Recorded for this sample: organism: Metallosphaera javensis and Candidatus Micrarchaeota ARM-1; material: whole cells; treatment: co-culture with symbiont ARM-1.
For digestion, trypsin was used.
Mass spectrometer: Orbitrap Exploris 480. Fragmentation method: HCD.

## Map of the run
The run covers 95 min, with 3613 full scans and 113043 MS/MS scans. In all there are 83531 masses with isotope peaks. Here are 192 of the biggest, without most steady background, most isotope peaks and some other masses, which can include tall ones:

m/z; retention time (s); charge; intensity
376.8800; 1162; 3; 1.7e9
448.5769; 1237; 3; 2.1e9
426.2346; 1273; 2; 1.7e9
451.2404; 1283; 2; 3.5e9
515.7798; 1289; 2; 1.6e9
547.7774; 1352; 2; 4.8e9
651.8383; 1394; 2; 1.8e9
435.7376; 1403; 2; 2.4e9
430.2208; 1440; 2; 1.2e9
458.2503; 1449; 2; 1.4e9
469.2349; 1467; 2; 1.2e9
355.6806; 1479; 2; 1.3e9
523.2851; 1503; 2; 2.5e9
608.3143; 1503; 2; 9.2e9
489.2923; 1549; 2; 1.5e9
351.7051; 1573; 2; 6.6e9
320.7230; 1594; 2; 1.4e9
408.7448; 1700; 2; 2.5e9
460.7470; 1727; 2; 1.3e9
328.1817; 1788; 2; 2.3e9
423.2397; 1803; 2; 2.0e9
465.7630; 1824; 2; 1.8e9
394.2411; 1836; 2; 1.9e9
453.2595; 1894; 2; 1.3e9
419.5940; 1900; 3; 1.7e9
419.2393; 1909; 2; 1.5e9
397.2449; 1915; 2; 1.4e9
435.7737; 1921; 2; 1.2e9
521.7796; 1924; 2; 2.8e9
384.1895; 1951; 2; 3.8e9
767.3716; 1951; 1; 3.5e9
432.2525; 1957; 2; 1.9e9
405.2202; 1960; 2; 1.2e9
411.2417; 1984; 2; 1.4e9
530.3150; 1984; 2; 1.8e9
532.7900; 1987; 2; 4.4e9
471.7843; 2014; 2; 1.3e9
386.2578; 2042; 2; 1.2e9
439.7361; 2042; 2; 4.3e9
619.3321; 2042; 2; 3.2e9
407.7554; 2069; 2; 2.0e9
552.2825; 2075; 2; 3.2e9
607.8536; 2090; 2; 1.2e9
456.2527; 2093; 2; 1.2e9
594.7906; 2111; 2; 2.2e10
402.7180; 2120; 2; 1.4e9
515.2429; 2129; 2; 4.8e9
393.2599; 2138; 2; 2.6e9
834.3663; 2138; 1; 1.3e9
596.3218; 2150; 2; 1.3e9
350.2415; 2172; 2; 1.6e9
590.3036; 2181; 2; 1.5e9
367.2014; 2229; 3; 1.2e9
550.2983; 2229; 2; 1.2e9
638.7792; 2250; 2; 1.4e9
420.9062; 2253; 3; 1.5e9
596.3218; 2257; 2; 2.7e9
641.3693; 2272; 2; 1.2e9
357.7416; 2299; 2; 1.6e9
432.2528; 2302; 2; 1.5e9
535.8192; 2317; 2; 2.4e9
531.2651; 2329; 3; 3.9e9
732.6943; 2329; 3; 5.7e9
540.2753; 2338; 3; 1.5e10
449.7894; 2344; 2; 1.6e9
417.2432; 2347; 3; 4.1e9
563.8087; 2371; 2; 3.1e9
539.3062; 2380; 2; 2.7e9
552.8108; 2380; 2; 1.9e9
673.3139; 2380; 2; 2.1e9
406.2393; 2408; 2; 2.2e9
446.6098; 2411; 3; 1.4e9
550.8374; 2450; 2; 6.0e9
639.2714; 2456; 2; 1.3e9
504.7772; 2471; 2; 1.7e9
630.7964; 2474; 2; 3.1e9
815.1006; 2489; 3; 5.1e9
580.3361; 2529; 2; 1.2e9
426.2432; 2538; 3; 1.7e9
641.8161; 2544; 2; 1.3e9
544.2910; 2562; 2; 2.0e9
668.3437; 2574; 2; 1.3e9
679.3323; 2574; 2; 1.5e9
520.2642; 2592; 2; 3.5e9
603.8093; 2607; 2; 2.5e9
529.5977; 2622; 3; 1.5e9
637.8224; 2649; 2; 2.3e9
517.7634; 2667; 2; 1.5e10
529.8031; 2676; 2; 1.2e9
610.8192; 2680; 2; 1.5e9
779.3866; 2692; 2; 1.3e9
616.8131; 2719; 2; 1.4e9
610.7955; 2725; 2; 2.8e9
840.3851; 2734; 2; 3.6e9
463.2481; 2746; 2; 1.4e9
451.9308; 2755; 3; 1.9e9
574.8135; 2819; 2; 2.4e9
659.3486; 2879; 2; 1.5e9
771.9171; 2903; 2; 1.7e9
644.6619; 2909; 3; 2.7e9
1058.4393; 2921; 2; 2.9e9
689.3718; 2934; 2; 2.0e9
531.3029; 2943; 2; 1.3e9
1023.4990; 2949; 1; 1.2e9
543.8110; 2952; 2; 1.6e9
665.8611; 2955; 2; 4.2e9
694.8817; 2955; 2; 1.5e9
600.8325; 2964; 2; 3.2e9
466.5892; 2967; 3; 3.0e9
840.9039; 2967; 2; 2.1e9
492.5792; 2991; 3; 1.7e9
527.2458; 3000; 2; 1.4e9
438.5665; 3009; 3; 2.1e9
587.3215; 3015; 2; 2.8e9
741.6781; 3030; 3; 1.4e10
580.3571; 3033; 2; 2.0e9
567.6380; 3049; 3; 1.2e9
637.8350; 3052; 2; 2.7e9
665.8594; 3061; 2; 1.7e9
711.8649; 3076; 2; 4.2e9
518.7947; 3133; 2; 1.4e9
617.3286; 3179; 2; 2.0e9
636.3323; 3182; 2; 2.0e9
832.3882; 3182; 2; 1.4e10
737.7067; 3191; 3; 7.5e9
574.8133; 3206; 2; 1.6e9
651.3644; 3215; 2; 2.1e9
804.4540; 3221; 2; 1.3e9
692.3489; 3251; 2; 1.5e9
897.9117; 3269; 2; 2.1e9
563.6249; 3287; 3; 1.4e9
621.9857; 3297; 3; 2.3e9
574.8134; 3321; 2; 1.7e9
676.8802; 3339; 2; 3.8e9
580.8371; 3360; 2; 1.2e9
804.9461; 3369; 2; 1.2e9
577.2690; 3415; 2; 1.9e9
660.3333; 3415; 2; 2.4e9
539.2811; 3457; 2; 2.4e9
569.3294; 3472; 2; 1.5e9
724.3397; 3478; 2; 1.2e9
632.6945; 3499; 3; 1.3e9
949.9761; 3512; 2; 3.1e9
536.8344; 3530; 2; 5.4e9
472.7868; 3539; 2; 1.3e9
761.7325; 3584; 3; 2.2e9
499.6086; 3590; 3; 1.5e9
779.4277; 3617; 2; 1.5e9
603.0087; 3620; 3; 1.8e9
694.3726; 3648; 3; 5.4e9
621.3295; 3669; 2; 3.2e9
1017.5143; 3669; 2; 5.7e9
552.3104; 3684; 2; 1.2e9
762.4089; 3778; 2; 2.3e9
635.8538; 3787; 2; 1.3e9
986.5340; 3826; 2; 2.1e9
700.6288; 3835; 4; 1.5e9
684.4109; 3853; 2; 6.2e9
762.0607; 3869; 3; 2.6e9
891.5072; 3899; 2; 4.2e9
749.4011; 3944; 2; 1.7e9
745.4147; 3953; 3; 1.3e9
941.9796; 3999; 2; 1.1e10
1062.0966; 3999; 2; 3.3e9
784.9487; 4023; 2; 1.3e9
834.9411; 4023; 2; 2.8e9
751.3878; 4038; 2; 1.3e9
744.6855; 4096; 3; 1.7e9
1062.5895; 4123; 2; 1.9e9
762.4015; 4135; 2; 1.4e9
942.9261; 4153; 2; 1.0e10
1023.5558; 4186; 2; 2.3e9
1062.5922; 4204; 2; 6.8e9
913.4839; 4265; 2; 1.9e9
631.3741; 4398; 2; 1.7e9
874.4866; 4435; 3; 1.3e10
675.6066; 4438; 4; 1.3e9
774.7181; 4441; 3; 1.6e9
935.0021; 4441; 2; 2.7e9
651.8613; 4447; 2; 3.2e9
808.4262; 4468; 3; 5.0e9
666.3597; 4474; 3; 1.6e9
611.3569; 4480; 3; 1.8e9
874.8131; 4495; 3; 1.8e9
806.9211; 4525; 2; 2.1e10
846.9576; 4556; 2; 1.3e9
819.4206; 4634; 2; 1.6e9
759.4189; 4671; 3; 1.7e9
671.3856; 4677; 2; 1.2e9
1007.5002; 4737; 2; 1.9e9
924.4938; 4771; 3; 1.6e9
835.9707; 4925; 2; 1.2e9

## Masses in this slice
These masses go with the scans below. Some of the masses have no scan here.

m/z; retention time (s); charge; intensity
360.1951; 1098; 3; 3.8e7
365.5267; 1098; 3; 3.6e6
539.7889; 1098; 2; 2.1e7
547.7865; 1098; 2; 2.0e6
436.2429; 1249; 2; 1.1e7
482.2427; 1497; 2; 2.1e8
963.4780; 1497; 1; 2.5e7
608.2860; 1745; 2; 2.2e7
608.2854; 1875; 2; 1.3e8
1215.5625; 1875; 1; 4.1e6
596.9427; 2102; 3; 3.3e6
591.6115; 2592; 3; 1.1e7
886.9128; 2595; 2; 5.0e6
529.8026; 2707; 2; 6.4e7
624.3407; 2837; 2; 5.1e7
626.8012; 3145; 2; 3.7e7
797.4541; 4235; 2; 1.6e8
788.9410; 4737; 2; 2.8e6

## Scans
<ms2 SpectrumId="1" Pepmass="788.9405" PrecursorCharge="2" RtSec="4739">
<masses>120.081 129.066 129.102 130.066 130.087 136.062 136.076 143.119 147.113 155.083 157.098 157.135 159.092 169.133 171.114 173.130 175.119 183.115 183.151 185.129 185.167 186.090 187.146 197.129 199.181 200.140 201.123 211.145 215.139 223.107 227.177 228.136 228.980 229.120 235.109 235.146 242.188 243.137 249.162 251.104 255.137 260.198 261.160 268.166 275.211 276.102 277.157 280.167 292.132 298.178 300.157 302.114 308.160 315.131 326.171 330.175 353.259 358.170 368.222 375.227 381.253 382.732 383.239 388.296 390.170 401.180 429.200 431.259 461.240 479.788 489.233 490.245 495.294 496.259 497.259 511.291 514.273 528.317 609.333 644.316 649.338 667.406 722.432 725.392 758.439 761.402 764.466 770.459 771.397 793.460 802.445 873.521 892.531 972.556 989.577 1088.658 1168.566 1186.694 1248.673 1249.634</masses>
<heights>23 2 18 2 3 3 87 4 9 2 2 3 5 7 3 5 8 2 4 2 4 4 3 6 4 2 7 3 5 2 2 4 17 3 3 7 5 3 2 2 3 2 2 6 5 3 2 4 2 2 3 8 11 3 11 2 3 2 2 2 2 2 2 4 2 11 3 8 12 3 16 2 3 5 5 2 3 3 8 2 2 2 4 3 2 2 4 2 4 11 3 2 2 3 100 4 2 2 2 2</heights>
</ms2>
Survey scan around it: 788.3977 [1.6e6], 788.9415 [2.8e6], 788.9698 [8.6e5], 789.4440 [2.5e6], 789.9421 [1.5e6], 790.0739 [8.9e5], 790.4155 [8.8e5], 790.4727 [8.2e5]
Annotated peaks: y1 +R = 175.119 | y4 +GYT = 496.259 | y5 +L = 609.333 | y6 +I = 722.432 | y7 +A = 793.460 | y8 +V = 892.531 | y9 +P = 989.577 | y9++ = 495.294 | y10 +V = 1088.658 | b3 +[Gln->pyro-Glu]-QTI = 326.171 | b4 +Y = 489.233 | y9-NH3 = 972.556 | b3-H2O = 308.160 | a3 = 298.178 | a4 = 461.240 | int VA-CO = 143.119 | int AI-CO = 157.135 | int VP-CO = 169.133 | int VA = 171.114 | int AI = 185.129 | int TI-CO = 187.146 | int VP = 197.129 | int IL-CO = 199.181 | int TI = 215.139 | int IL = 227.177 | int IY-CO = 249.162 | int PVA = 268.166 | int IY = 277.157 | int PVAI = 381.253 | imm(Y) = 136.076
Top hit: [Gln->pyro-Glu]-QTIYVPVAILGYTR (prob. 0.99)

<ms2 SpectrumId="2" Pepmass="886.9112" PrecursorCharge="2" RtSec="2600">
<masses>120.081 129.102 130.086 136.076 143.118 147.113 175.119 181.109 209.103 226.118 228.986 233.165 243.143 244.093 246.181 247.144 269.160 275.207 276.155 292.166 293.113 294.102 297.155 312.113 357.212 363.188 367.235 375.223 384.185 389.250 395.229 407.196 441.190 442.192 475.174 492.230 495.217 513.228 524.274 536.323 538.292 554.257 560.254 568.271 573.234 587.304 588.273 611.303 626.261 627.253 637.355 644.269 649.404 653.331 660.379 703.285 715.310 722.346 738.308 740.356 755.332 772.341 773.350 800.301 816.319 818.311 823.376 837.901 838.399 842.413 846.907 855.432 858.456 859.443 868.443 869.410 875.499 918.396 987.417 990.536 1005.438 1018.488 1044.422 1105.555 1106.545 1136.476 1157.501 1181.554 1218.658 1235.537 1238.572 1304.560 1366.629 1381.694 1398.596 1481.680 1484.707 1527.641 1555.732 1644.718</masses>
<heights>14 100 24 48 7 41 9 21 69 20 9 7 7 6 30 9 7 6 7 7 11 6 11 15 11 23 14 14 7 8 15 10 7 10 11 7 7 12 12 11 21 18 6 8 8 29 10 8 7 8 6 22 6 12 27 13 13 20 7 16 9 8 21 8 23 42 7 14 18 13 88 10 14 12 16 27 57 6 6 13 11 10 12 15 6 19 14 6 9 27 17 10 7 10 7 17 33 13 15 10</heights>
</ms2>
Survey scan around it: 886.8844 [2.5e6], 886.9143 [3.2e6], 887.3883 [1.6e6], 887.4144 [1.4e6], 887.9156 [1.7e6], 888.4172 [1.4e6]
Annotated peaks: y1 +K = 147.113 | y2 +V = 246.181 | y3 +E = 375.223 | y4 +Y = 538.292 | y5 +V = 637.355 | y7 +SM = 855.432 | y8 +Y = 1018.488 | y9 +Y = 1181.554 | y10 +G = 1238.572 | y11 +Q = 1366.629 | y12 +D = 1481.680 | y13 +Y = 1644.718 | b2 +KY = 292.166 | b3 +D = 407.196 | b6 +QGY = 755.332 | b7 +Y = 918.396 | b8 +S = 1005.438 | b9 +M = 1136.476 | b10 +V = 1235.537 | b11 +Y = 1398.596 | b12 +E = 1527.641 | y1-H2O = 129.102 | y1-NH3 = 130.086 | y3-H2O = 357.212 | y7-NH3 = 838.399 | b6-NH3 = 738.308 | b8-H2O = 987.417 | imm(Y) = 136.076
Top hit: KYDQGYYSMVYEVK (prob. 0.99)

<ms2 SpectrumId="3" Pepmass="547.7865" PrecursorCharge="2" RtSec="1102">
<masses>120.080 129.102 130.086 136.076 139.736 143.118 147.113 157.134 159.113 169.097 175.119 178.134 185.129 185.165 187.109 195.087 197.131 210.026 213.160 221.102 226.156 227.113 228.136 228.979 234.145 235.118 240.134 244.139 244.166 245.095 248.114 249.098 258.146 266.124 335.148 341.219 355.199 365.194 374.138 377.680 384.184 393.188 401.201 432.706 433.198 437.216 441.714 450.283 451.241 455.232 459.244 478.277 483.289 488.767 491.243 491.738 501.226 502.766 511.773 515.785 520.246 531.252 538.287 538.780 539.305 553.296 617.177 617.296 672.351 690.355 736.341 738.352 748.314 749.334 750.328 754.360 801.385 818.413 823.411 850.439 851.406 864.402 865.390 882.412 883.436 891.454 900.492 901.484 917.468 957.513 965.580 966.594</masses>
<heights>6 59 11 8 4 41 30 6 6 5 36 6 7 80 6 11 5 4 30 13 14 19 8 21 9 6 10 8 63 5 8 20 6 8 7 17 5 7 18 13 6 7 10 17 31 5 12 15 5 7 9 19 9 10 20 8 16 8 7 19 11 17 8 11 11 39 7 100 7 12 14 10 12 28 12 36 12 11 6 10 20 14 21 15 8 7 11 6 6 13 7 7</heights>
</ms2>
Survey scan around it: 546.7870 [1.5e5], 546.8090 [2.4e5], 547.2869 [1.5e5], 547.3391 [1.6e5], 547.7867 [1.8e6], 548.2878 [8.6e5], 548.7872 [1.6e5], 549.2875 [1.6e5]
Annotated peaks: y1 +K = 147.113 | y2 +P = 244.166 | y4 +M[Oxidation]E = 520.246 | y5 +P = 617.296 | y6 +H = 754.360 | y6++ = 377.680 | y7 +Q = 882.412 | y7++ = 441.714 | y8++ +V = 491.243 | b2 +IV = 213.160 | b3 +Q = 341.219 | b4 +H = 478.277 | b7 +PM[Oxidation]E = 851.406 | y1-H2O = 129.102 | y1-NH3 = 130.086 | y2-H2O = 226.156 | y3-H2O = 355.199 | y5-CH4SO = 553.296 | y6-CH4SO = 690.355 | y6-H2O = 736.341 | y7-CH4SO = 818.413 | y7-H2O = 864.402 | y7-NH3 = 865.390 | y7-H2O++ = 432.706 | y7-NH3++ = 433.198 | y8-CH4SO++ = 459.244 | a2 = 185.165 | a4 = 450.283 | a7 = 823.411 | parent-CH4SO++ = 515.785 | parent-H2O++ = 538.780 | int VQ = 228.136 | int HP = 235.118 | int PM[Oxidation] = 245.095 | int QH = 266.124 | int VQH = 365.194 | int PM[Oxidation]E = 374.138
Top hit: IVQHPM[Oxidation]EPK (prob. 0.99)

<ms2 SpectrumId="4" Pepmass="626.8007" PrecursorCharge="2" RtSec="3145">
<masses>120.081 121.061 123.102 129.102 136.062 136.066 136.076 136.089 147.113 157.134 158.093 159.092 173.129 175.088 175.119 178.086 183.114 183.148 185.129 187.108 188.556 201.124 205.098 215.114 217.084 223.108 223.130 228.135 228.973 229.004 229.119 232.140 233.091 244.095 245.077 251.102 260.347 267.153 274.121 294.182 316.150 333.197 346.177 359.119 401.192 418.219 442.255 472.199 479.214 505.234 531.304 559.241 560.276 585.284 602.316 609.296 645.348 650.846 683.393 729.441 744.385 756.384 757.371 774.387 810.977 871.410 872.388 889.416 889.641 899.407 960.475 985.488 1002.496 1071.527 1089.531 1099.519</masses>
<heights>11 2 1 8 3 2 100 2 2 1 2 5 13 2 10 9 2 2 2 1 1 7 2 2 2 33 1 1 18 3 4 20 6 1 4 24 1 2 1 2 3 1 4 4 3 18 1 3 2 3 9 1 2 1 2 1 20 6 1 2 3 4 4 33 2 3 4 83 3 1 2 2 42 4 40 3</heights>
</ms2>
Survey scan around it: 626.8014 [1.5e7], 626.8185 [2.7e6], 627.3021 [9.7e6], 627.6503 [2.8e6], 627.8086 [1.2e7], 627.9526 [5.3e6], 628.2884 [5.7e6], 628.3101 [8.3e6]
Annotated peaks: y1 +R = 175.119 | y2 +G = 232.140 | y3 +W = 418.219 | y4 +L = 531.304 | y5 +N = 645.348 | y6 +E = 774.387 | y7 +D = 889.416 | y8 +I = 1002.496 | y9 +S = 1089.531 | b2 +YS = 251.102 | b4 +ID = 479.214 | y1-NH3 = 158.093 | y2-NH3 = 215.114 | y3-NH3 = 401.192 | y6-H2O = 756.384 | y7-H2O = 871.410 | y7-NH3 = 872.388 | y9-H2O = 1071.527 | b2-H2O = 233.091 | b3-H2O = 346.177 | a2 = 223.108 | int SI-CO = 173.129 | int SI-H2O = 183.114 | int SI = 201.124 | int DE-CO = 217.084 | int NL = 228.135 | int ID = 229.119 | int DE = 245.077 | int SID = 316.150 | int DEN = 359.119 | imm(Y) = 136.076 | imm(W) = 159.092
Top hit: YSIDENLWGR (prob. 0.99)

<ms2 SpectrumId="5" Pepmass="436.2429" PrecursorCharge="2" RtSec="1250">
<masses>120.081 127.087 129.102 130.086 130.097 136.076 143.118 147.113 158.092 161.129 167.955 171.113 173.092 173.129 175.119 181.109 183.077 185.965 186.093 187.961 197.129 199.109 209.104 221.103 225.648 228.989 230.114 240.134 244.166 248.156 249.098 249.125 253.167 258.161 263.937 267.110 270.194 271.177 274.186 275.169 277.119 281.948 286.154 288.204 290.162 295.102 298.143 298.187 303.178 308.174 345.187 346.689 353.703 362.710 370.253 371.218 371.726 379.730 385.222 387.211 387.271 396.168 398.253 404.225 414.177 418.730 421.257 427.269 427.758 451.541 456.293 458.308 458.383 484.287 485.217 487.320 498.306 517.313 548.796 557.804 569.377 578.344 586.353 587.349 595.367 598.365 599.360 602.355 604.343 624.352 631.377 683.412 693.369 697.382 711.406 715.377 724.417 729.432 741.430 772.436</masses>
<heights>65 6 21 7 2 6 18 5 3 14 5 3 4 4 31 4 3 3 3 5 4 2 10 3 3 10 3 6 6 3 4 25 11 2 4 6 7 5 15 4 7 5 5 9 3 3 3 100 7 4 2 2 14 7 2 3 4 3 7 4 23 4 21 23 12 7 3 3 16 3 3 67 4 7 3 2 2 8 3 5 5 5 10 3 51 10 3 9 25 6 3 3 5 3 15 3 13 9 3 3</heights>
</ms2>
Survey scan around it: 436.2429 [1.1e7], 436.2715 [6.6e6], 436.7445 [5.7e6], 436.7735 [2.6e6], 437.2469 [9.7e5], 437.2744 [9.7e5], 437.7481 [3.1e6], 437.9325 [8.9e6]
Annotated peaks: y1 +R = 175.119 | y2 +I = 288.204 | y3 +V = 387.271 | y4 +A = 458.308 | y5 +H = 595.367 | y5++ = 298.187 | y6 +E = 724.417 | y6++ = 362.710 | b2 +FE = 277.119 | b3 +H = 414.177 | b4 +A = 485.217 | y1-NH3 = 158.092 | y2-H2O = 270.194 | y2-NH3 = 271.177 | y5-NH3 = 578.344 | y6-H2O++ = 353.703 | b3-H2O = 396.168 | a2 = 249.125 | int AV-CO = 143.118 | int AV = 171.113 | int HA-CO = 181.109 | int HA = 209.104 | int EH-H2O = 249.098 | int EH = 267.110 | int HAV = 308.174 | int HAVI = 421.257 | imm(F) = 120.081
Top hit: FEHAVIR (prob. 0.99)

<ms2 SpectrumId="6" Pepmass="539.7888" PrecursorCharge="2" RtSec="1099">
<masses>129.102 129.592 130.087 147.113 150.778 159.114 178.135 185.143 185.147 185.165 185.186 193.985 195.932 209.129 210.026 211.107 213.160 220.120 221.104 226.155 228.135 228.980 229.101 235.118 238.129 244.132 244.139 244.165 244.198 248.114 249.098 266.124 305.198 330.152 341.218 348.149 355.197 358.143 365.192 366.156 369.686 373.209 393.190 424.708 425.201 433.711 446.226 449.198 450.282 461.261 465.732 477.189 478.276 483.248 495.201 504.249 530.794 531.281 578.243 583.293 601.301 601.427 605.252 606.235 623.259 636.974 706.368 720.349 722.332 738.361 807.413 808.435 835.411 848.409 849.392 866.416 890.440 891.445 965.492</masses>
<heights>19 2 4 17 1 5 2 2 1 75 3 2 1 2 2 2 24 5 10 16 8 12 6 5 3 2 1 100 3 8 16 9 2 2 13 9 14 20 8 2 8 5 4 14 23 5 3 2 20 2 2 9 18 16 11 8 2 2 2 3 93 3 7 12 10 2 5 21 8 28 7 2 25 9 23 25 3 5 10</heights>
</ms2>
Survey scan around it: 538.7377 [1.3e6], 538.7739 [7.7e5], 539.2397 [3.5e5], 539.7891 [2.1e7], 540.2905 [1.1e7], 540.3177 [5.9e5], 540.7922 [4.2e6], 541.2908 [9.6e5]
Compared with scan 3, this peptide measures about 16.00 Da lighter. Recurring here: that scan's b2, b3, b4, y1 and y2. Moved by the same mass, divided by the ion's charge: scan 3's b7 to 835.411, y4 to 504.249, y5 to 601.301, y6 to 738.361, y6++ to 369.686.
Annotated peaks: y1 +K = 147.113 | y2 +P = 244.165 | y3 +E = 373.209 | y4 +M = 504.249 | y5 +P = 601.301 | y6 +H = 738.361 | y6++ = 369.686 | y7 +Q = 866.416 | y7++ = 433.711 | y8 +V = 965.492 | y8++ = 483.248 | b2 +IV = 213.160 | b3 +Q = 341.218 | b4 +H = 478.276 | b6 +PM = 706.368 | b7 +E = 835.411 | y1-H2O = 129.102 | y1-NH3 = 130.087 | y2-H2O = 226.155 | y3-H2O = 355.197 | y5-H2O = 583.293 | y6-H2O = 720.349 | y7-H2O = 848.409 | y7-NH3 = 849.392 | y7-H2O++ = 424.708 | y7-NH3++ = 425.201 | a2 = 185.165 | a4 = 450.282 | a7 = 807.413 | parent-NH3++ = 531.281 | int VQ = 228.135 | int PM = 229.101 | int HP = 235.118 | int QH-CO = 238.129 | int QH = 266.124 | int PME = 358.143 | int VQH = 365.192 | int HPM = 366.156 | int HPME = 495.201
Top hit: IVQHPMEPK (prob. 0.99)

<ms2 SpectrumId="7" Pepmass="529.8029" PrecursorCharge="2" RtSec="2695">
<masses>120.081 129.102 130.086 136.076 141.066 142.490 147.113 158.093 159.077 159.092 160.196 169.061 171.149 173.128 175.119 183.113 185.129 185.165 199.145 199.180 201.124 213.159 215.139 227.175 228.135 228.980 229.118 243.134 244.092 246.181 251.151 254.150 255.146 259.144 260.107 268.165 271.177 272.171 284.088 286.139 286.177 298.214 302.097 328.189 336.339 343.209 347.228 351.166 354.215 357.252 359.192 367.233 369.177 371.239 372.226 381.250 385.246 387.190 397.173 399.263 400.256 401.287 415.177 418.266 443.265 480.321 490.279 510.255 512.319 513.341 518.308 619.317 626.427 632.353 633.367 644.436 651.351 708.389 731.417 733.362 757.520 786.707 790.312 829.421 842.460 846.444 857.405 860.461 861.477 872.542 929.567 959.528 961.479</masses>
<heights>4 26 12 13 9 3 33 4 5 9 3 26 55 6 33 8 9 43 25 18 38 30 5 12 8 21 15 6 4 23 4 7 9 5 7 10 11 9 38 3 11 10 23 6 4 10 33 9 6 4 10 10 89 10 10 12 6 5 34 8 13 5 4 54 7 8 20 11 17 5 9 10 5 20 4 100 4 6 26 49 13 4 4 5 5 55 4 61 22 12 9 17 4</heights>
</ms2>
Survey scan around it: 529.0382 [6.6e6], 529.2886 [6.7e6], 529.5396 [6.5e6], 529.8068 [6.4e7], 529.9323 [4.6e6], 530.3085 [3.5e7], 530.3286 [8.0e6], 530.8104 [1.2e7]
Annotated peaks: y1 +R = 175.119 | y2 +P = 272.171 | y3 +A = 343.209 | y4 +F = 490.279 | y5 +E = 619.317 | y6 +N = 733.362 | y7 +I = 846.444 | y8 +L = 959.528 | b2 +VL = 213.159 | y1-NH3 = 158.093 | y2-NH3 = 255.146 | y7-NH3 = 829.421 | a2 = 185.165 | imm(F) = 120.081
Top hit: VLINEFAPR (prob. 0.99)
Another precursor seems to contribute: EGDILIATVK, charge 2, m/z 529.81; its peaks: y1 = 147.113 | y2 = 246.181 | b3 = 302.097 | y3 = 347.228 | y4 = 418.266 | y6 = 644.436 | y7 = 757.520 | y8 = 872.542 | y9 = 929.567

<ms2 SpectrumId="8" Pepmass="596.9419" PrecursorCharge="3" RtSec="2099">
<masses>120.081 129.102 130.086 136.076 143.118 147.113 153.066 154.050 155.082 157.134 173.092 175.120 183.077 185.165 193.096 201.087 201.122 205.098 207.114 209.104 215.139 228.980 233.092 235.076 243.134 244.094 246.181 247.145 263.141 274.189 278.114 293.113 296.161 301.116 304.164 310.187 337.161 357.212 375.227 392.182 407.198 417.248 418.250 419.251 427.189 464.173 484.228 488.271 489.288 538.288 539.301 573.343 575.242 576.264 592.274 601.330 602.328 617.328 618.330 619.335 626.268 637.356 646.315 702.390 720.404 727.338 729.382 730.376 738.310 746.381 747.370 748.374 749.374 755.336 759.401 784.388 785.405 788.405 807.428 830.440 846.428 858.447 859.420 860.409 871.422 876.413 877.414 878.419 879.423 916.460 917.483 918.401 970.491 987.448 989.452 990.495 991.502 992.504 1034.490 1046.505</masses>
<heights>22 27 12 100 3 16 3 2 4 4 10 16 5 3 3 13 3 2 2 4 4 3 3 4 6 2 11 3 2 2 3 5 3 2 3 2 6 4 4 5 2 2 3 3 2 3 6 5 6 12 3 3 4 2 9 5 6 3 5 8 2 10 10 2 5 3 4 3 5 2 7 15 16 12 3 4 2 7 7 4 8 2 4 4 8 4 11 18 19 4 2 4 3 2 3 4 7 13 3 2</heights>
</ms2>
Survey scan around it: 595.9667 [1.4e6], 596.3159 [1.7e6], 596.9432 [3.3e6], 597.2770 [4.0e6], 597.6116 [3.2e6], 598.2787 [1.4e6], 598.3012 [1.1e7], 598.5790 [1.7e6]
Compared with scan 2, this peptide measures about 16.00 Da heavier. Shared peaks include scan 2's b3, b6, b7, y1, y2, y3, y4 and y5. Shifted by that mass: that scan's y7 to 871.422, y8 to 1034.490.
Annotated peaks: y1 +K = 147.113 | y2 +V = 246.181 | y3 +E = 375.227 | y4 +Y = 538.288 | y5 +V = 637.356 | y6 +M[Oxidation] = 784.388 | y7 +S = 871.422 | y8 +Y = 1034.490 | b3 +KYD = 407.198 | b5 +QG = 592.274 | b6 +Y = 755.336 | b7 +Y = 918.401 | b10++ +SM[Oxidation]V = 626.268 | y1-H2O = 129.102 | y1-NH3 = 130.086 | y3-H2O = 357.212 | y7-CH4SO = 807.428 | y8-CH4SO = 970.491 | b5-NH3 = 575.242 | b6-NH3 = 738.310 | a6 = 727.338 | int DQG = 301.116 | int VYE = 392.182 | imm(Y) = 136.076
Top hit: KYDQGYYSM[Oxidation]VYEVK (prob. 0.99)

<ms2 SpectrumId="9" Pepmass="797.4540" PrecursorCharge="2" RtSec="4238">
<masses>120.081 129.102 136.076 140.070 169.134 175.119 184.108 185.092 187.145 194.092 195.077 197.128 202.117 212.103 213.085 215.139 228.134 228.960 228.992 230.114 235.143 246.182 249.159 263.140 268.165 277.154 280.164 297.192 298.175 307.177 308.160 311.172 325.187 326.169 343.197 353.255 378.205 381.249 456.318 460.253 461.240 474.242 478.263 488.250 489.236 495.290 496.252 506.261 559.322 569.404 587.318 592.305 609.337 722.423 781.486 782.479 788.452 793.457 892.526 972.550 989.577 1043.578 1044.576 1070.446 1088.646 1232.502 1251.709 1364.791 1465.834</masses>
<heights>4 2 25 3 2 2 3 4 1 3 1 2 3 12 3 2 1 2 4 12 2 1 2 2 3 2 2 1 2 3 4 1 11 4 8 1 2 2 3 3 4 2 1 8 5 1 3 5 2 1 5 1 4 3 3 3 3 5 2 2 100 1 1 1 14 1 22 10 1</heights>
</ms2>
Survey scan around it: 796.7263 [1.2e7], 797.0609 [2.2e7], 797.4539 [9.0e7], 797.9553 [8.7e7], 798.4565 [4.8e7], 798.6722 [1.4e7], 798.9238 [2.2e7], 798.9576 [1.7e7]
Against scan 1, this peptide measures about 17.03 Da heavier. The peaks in common include that scan's y4, y5, y6, y7, y8, y9, y9++ and y10. Moved by the same mass: that scan's b3 to 343.197, b4 to 506.261.
Annotated peaks: y1 +R = 175.119 | y4 +GYT = 496.252 | y5 +L = 609.337 | y6 +I = 722.423 | y7 +A = 793.457 | y8 +V = 892.526 | y9 +P = 989.577 | y9++ = 495.290 | y10 +V = 1088.646 | y11 +Y = 1251.709 | y12 +I = 1364.791 | y13 +T = 1465.834 | b2 +QT = 230.114 | b3 +I = 343.197 | b4 +Y = 506.261 | y5-NH3 = 592.305 | y9-NH3 = 972.550 | b2-H2O = 212.103 | b2-NH3 = 213.085 | b3-H2O = 325.187 | b3-NH3 = 326.169 | b4-H2O = 488.250 | b4-NH3 = 489.236 | b5-H2O = 587.318 | a2 = 202.117 | a4 = 478.263 | parent-H2O++ = 788.452 | int VP-CO = 169.134 | int TI-CO = 187.145 | int VP = 197.128 | int TI = 215.139 | int YV-CO = 235.143 | int IY-CO = 249.159 | int YV = 263.140 | int PVA = 268.165 | int IY = 277.154 | int TIY = 378.205 | int PVAI = 381.249 | imm(Y) = 136.076
Top hit: QTIYVPVAILGYTR (prob. 0.99)

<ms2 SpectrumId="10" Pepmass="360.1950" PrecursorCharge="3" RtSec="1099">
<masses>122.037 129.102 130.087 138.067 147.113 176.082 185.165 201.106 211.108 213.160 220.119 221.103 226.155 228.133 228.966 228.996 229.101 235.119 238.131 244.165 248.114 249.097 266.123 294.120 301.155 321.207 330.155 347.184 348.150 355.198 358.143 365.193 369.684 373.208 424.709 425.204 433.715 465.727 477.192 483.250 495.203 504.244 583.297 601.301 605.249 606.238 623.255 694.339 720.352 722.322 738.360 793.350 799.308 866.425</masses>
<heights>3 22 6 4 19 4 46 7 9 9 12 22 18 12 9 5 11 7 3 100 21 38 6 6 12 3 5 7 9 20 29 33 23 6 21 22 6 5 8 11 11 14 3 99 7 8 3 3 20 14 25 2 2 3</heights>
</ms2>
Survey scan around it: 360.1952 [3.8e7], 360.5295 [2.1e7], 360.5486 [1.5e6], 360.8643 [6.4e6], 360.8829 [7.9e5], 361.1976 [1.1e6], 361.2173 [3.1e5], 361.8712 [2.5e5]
The same neutral mass as scan 6, in a different charge state and at about the same time. The peaks in common include that scan's y3, y4, y5, y6, y6++, y7, y7++ and y8++.
Annotated peaks: y1 +K = 147.113 | y2 +P = 244.165 | y3 +E = 373.208 | y4 +M = 504.244 | y5 +P = 601.301 | y5++ = 301.155 | y6 +H = 738.360 | y6++ = 369.684 | y7 +Q = 866.425 | y7++ = 433.715 | y8++ +V = 483.250 | b2 +IV = 213.160 | y1-H2O = 129.102 | y1-NH3 = 130.087 | y2-H2O = 226.155 | y3-H2O = 355.198 | y5-H2O = 583.297 | y6-H2O = 720.352 | y7-H2O++ = 424.709 | y7-NH3++ = 425.204 | a2 = 185.165 | int PM-CO = 201.106 | int VQ = 228.133 | int PM = 229.101 | int HP = 235.119 | int QH-CO = 238.131 | int QH = 266.123 | int PME = 358.143 | int VQH = 365.193 | int HPME = 495.203
Top hit: IVQHPMEPK (prob. 0.99)

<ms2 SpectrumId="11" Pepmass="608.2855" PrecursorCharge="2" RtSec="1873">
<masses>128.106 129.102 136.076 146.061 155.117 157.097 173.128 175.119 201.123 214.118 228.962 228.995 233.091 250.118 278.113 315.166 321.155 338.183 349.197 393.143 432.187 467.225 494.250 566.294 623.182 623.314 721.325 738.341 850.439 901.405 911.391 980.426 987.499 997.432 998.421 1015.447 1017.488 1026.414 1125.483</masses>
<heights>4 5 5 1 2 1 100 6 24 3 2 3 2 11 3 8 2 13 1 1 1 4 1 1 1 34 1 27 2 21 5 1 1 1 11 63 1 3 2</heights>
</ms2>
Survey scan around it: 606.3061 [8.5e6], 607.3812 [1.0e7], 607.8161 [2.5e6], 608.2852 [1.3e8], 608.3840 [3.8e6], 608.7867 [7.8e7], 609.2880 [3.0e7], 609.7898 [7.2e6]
Annotated peaks: y1 +R = 175.119 | y2 +Y = 338.183 | y3 +E = 467.225 | y4 +V = 566.294 | y5 +G = 623.314 | y6 +D = 738.341 | y7 +Y = 901.405 | y8 +N = 1015.447 | b2 +TV = 201.123 | b3 +N = 315.166 | y2-NH3 = 321.155 | y8-H2O = 997.432 | y8-NH3 = 998.421 | a2 = 173.128 | int GV-CO = 129.102 | int GV = 157.097 | int VN = 214.118 | int NY-CO = 250.118 | int NY = 278.113 | int NYD = 393.143 | imm(Y) = 136.076
Top hit: TVNYDGVEYR (prob. 0.99)

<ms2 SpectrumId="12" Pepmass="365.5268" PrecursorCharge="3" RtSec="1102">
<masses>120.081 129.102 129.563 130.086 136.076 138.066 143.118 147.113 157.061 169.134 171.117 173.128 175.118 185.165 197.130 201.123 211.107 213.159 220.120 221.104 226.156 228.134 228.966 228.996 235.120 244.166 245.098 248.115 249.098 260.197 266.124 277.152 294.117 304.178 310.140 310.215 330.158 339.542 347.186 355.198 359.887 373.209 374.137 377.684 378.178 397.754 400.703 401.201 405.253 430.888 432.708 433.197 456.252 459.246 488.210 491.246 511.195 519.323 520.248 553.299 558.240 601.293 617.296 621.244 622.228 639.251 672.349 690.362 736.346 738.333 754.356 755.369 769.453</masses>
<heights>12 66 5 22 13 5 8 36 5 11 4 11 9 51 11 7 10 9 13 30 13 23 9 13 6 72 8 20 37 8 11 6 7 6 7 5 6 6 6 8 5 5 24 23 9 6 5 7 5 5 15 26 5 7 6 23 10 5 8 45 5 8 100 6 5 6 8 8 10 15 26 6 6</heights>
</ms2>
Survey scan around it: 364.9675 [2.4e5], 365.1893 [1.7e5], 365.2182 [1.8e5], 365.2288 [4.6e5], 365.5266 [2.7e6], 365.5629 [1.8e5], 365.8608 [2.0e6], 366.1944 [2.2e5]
The same neutral mass as scan 3, in a different charge state and at about the same time. Shared peaks include that scan's b2, y1, y2, y4, y5, y6, y6++ and y8++.
Annotated peaks: y1 +K = 147.113 | y2 +P = 244.166 | y3 +E = 373.209 | y4 +M[Oxidation] = 520.248 | y5 +P = 617.296 | y6 +H = 754.356 | y6++ = 377.684 | y8++ +VQ = 491.246 | b2 +IV = 213.159 | y1-H2O = 129.102 | y1-NH3 = 130.086 | y2-H2O = 226.156 | y3-H2O = 355.198 | y5-CH4SO = 553.299 | y6-CH4SO = 690.362 | y6-H2O = 736.346 | y7-H2O++ = 432.708 | y7-NH3++ = 433.197 | y8-CH4SO++ = 459.246 | a2 = 185.165 | int VQ = 228.134 | int HP = 235.120 | int PM[Oxidation] = 245.098 | int QH = 266.124 | int PM[Oxidation]E = 374.137 | int HPM[Oxidation]E = 511.195
Top hit: IVQHPM[Oxidation]EPK (prob. 0.99)

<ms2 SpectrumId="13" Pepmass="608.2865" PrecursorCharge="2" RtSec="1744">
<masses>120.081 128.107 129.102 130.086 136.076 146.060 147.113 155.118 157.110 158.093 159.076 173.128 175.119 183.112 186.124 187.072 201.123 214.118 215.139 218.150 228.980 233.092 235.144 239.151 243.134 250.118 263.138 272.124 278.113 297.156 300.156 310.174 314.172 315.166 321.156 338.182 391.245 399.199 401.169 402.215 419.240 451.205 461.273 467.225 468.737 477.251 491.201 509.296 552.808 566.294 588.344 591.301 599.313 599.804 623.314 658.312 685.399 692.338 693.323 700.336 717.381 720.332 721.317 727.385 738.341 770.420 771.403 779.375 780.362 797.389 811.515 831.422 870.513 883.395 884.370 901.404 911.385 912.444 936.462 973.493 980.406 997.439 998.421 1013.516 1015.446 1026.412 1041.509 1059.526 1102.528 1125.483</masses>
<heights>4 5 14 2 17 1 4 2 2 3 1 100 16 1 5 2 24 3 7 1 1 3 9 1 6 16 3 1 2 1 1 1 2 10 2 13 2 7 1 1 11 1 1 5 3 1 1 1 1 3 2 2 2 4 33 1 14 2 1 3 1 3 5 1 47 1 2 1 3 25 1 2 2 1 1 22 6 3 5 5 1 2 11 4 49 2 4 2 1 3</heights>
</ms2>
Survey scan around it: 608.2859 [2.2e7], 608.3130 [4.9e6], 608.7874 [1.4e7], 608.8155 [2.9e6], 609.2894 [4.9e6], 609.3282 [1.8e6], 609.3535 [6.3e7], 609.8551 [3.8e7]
The same precursor as scan 11, but 2 min earlier. Recurring here: that scan's y1, y2, y3, y4, y5, y6, y7 and y8.
Annotated peaks: y1 +R = 175.119 | y2 +Y = 338.182 | y3 +E = 467.225 | y4 +V = 566.294 | y5 +G = 623.314 | y6 +D = 738.341 | y7 +Y = 901.404 | y7++ = 451.205 | y8 +N = 1015.446 | b2 +TV = 201.123 | b3 +N = 315.166 | y1-H2O = 157.110 | y1-NH3 = 158.093 | y2-NH3 = 321.156 | y6-H2O = 720.332 | y6-NH3 = 721.317 | y7-H2O = 883.395 | y7-NH3 = 884.370 | y8-H2O = 997.439 | y8-NH3 = 998.421 | b2-H2O = 183.112 | b3-H2O = 297.156 | a2 = 173.128 | int VN-CO = 186.124 | int VN = 214.118 | int NY-CO = 250.118 | int DGV = 272.124 | int NY = 278.113 | int DGVE = 401.169 | imm(Y) = 136.076
Top hit: TVNYDGVEYR (prob. 0.99)

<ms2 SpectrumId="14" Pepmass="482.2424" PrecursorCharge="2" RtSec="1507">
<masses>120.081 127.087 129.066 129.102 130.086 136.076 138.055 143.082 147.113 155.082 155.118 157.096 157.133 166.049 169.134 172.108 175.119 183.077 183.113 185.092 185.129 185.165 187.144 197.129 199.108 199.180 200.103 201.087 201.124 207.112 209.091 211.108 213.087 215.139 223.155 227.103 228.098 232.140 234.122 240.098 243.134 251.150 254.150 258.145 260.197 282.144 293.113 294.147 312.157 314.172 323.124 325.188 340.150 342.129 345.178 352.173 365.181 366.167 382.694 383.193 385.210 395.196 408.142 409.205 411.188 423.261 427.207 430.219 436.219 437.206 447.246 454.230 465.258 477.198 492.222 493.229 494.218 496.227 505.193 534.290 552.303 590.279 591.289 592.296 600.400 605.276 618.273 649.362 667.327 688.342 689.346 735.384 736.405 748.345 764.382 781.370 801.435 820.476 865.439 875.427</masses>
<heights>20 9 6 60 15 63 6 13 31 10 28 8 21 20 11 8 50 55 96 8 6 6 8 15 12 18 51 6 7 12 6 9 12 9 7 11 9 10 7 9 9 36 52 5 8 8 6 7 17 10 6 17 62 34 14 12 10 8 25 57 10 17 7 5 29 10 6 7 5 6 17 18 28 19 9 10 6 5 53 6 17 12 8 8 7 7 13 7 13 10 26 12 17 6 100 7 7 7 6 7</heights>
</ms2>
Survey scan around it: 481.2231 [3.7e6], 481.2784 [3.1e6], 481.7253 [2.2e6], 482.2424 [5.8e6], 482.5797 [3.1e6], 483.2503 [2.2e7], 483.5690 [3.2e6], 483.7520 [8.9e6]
Annotated peaks: y1 +K = 147.113 | y2 +L = 260.197 | y3 +Y = 423.261 | y4 +E = 552.303 | y5 +D = 667.327 | y6 +P = 764.382 | y6++ = 382.694 | b2 +AQ = 200.103 | y1-H2O = 129.102 | y1-NH3 = 130.086 | y4-H2O = 534.290 | b2-NH3 = 183.077 | a2 = 172.108 | int PDE = 342.129 | int DEY = 408.142 | int PDEY = 505.193 | int PDEYL = 618.273 | imm(Y) = 136.076
Top hit: AQPDEYLK (prob. 0.95)

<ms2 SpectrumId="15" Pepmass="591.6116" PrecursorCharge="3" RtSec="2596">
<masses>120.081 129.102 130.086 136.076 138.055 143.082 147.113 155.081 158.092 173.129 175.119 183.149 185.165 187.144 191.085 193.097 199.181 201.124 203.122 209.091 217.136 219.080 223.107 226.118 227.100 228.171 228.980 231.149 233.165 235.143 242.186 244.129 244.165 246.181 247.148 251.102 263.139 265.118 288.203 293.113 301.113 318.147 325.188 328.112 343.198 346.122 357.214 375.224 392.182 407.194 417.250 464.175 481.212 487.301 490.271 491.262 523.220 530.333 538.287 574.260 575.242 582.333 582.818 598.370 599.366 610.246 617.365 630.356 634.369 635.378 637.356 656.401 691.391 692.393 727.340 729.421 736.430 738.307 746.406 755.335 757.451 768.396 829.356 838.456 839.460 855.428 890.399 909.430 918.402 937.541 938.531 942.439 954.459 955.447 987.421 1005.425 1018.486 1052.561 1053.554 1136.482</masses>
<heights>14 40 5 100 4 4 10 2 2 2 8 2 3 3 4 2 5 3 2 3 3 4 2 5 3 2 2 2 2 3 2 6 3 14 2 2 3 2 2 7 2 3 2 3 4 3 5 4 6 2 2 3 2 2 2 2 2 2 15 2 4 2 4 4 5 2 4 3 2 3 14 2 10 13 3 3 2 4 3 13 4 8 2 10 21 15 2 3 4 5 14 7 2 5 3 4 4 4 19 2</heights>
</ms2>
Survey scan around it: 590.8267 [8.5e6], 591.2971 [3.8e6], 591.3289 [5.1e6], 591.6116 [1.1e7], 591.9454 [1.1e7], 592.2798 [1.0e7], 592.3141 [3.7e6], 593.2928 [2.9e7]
Same neutral mass as scan 2, at another charge and at about the same time. Recurring here: that scan's b9, y1, y2, y3, y4, y5, y7 and y8.
Annotated peaks: y1 +K = 147.113 | y2 +V = 246.181 | y3 +E = 375.224 | y4 +Y = 538.287 | y5 +V = 637.356 | y6 +M = 768.396 | y7 +S = 855.428 | y8 +Y = 1018.486 | b3 +KYD = 407.194 | b6 +QGY = 755.335 | b7 +Y = 918.402 | b8 +S = 1005.425 | b9 +M = 1136.482 | y1-H2O = 129.102 | y1-NH3 = 130.086 | y2-H2O = 228.171 | y3-H2O = 357.214 | b5-H2O = 574.260 | b5-NH3 = 575.242 | b6-NH3 = 738.307 | b8-H2O = 987.421 | a6 = 727.340 | a7 = 890.399 | int DQG = 301.113 | int SMV = 318.147 | int VYE = 392.182 | int YDQG = 464.175 | int YSMV = 481.212 | int MVYE = 523.220 | imm(Y) = 136.076
Top hit: KYDQGYYSMVYEVK (prob. 0.98)
Another precursor seems to contribute: KDVFGFVVNR, charge 2, m/z 590.83; its peaks: y1 = 175.119 | b2 = 244.129 | b3 = 343.198 | y4 = 487.301 | y5 = 634.369 | y6 = 691.391 | y7 = 838.456

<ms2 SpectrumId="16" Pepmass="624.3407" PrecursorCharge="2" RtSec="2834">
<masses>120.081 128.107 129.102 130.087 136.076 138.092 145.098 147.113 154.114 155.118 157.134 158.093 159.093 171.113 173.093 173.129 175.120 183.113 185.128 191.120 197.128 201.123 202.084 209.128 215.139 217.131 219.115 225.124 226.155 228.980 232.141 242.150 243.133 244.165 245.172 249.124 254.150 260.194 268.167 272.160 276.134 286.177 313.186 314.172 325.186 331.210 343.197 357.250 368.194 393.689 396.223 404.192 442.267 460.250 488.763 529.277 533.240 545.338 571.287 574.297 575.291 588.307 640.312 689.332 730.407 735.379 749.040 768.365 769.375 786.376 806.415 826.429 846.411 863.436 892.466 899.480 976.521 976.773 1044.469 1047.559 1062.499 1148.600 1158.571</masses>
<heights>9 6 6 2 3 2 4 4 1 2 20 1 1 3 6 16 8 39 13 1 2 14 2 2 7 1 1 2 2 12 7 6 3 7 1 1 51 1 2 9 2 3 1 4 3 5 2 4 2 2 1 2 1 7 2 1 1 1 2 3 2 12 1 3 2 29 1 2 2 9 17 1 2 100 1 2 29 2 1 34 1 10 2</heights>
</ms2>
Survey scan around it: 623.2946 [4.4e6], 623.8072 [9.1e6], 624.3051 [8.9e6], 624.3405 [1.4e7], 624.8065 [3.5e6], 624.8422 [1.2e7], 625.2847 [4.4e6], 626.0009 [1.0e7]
Annotated peaks: y1 +R = 175.120 | y2 +G = 232.141 | y3 +V = 331.210 | y4 +E = 460.250 | y5 +Q = 588.307 | y6 +F = 735.379 | y6++ = 368.194 | y7 +A = 806.415 | y8 +G = 863.436 | y9 +L = 976.521 | y9++ = 488.763 | y10 +A = 1047.559 | y11 +T = 1148.600 | b2 +VT = 201.123 | b3 +A = 272.160 | b5 +LG = 442.267 | y1-NH3 = 158.093 | y5-NH3 = 571.287 | y8-NH3 = 846.411 | b2-H2O = 183.113 | b3-H2O = 254.150 | a2 = 173.129 | a3 = 244.165 | int TA-CO = 145.098 | int AL-CO = 157.134 | int LG = 171.113 | int TA = 173.093 | int AL = 185.128 | int ALG = 242.150 | int TAL-H2O = 268.167 | int FQ = 276.134 | int TAL = 286.177 | int ALGA = 313.186 | int TALG = 343.197 | int GAFQ = 404.192 | imm(F) = 120.081
Top hit: VTALGAFQEVGR (prob. 0.99)

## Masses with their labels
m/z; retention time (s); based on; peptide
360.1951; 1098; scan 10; IVQHPMEPK
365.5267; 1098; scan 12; IVQHPM[Oxidation]EPK
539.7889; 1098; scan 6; IVQHPMEPK
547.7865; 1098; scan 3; IVQHPM[Oxidation]EPK
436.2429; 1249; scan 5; FEHAVIR
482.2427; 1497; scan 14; AQPDEYLK
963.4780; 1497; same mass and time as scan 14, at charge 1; AQPDEYLK
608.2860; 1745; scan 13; TVNYDGVEYR
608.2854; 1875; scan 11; TVNYDGVEYR
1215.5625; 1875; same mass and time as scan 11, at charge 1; TVNYDGVEYR
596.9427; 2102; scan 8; KYDQGYYSM[Oxidation]VYEVK
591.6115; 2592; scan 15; KYDQGYYSMVYEVK
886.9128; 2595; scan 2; KYDQGYYSMVYEVK
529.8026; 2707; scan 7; VLINEFAPR
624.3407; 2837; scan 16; VTALGAFQEVGR
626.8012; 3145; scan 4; YSIDENLWGR
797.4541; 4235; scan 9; QTIYVPVAILGYTR
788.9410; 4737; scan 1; [Gln->pyro-Glu]-QTIYVPVAILGYTR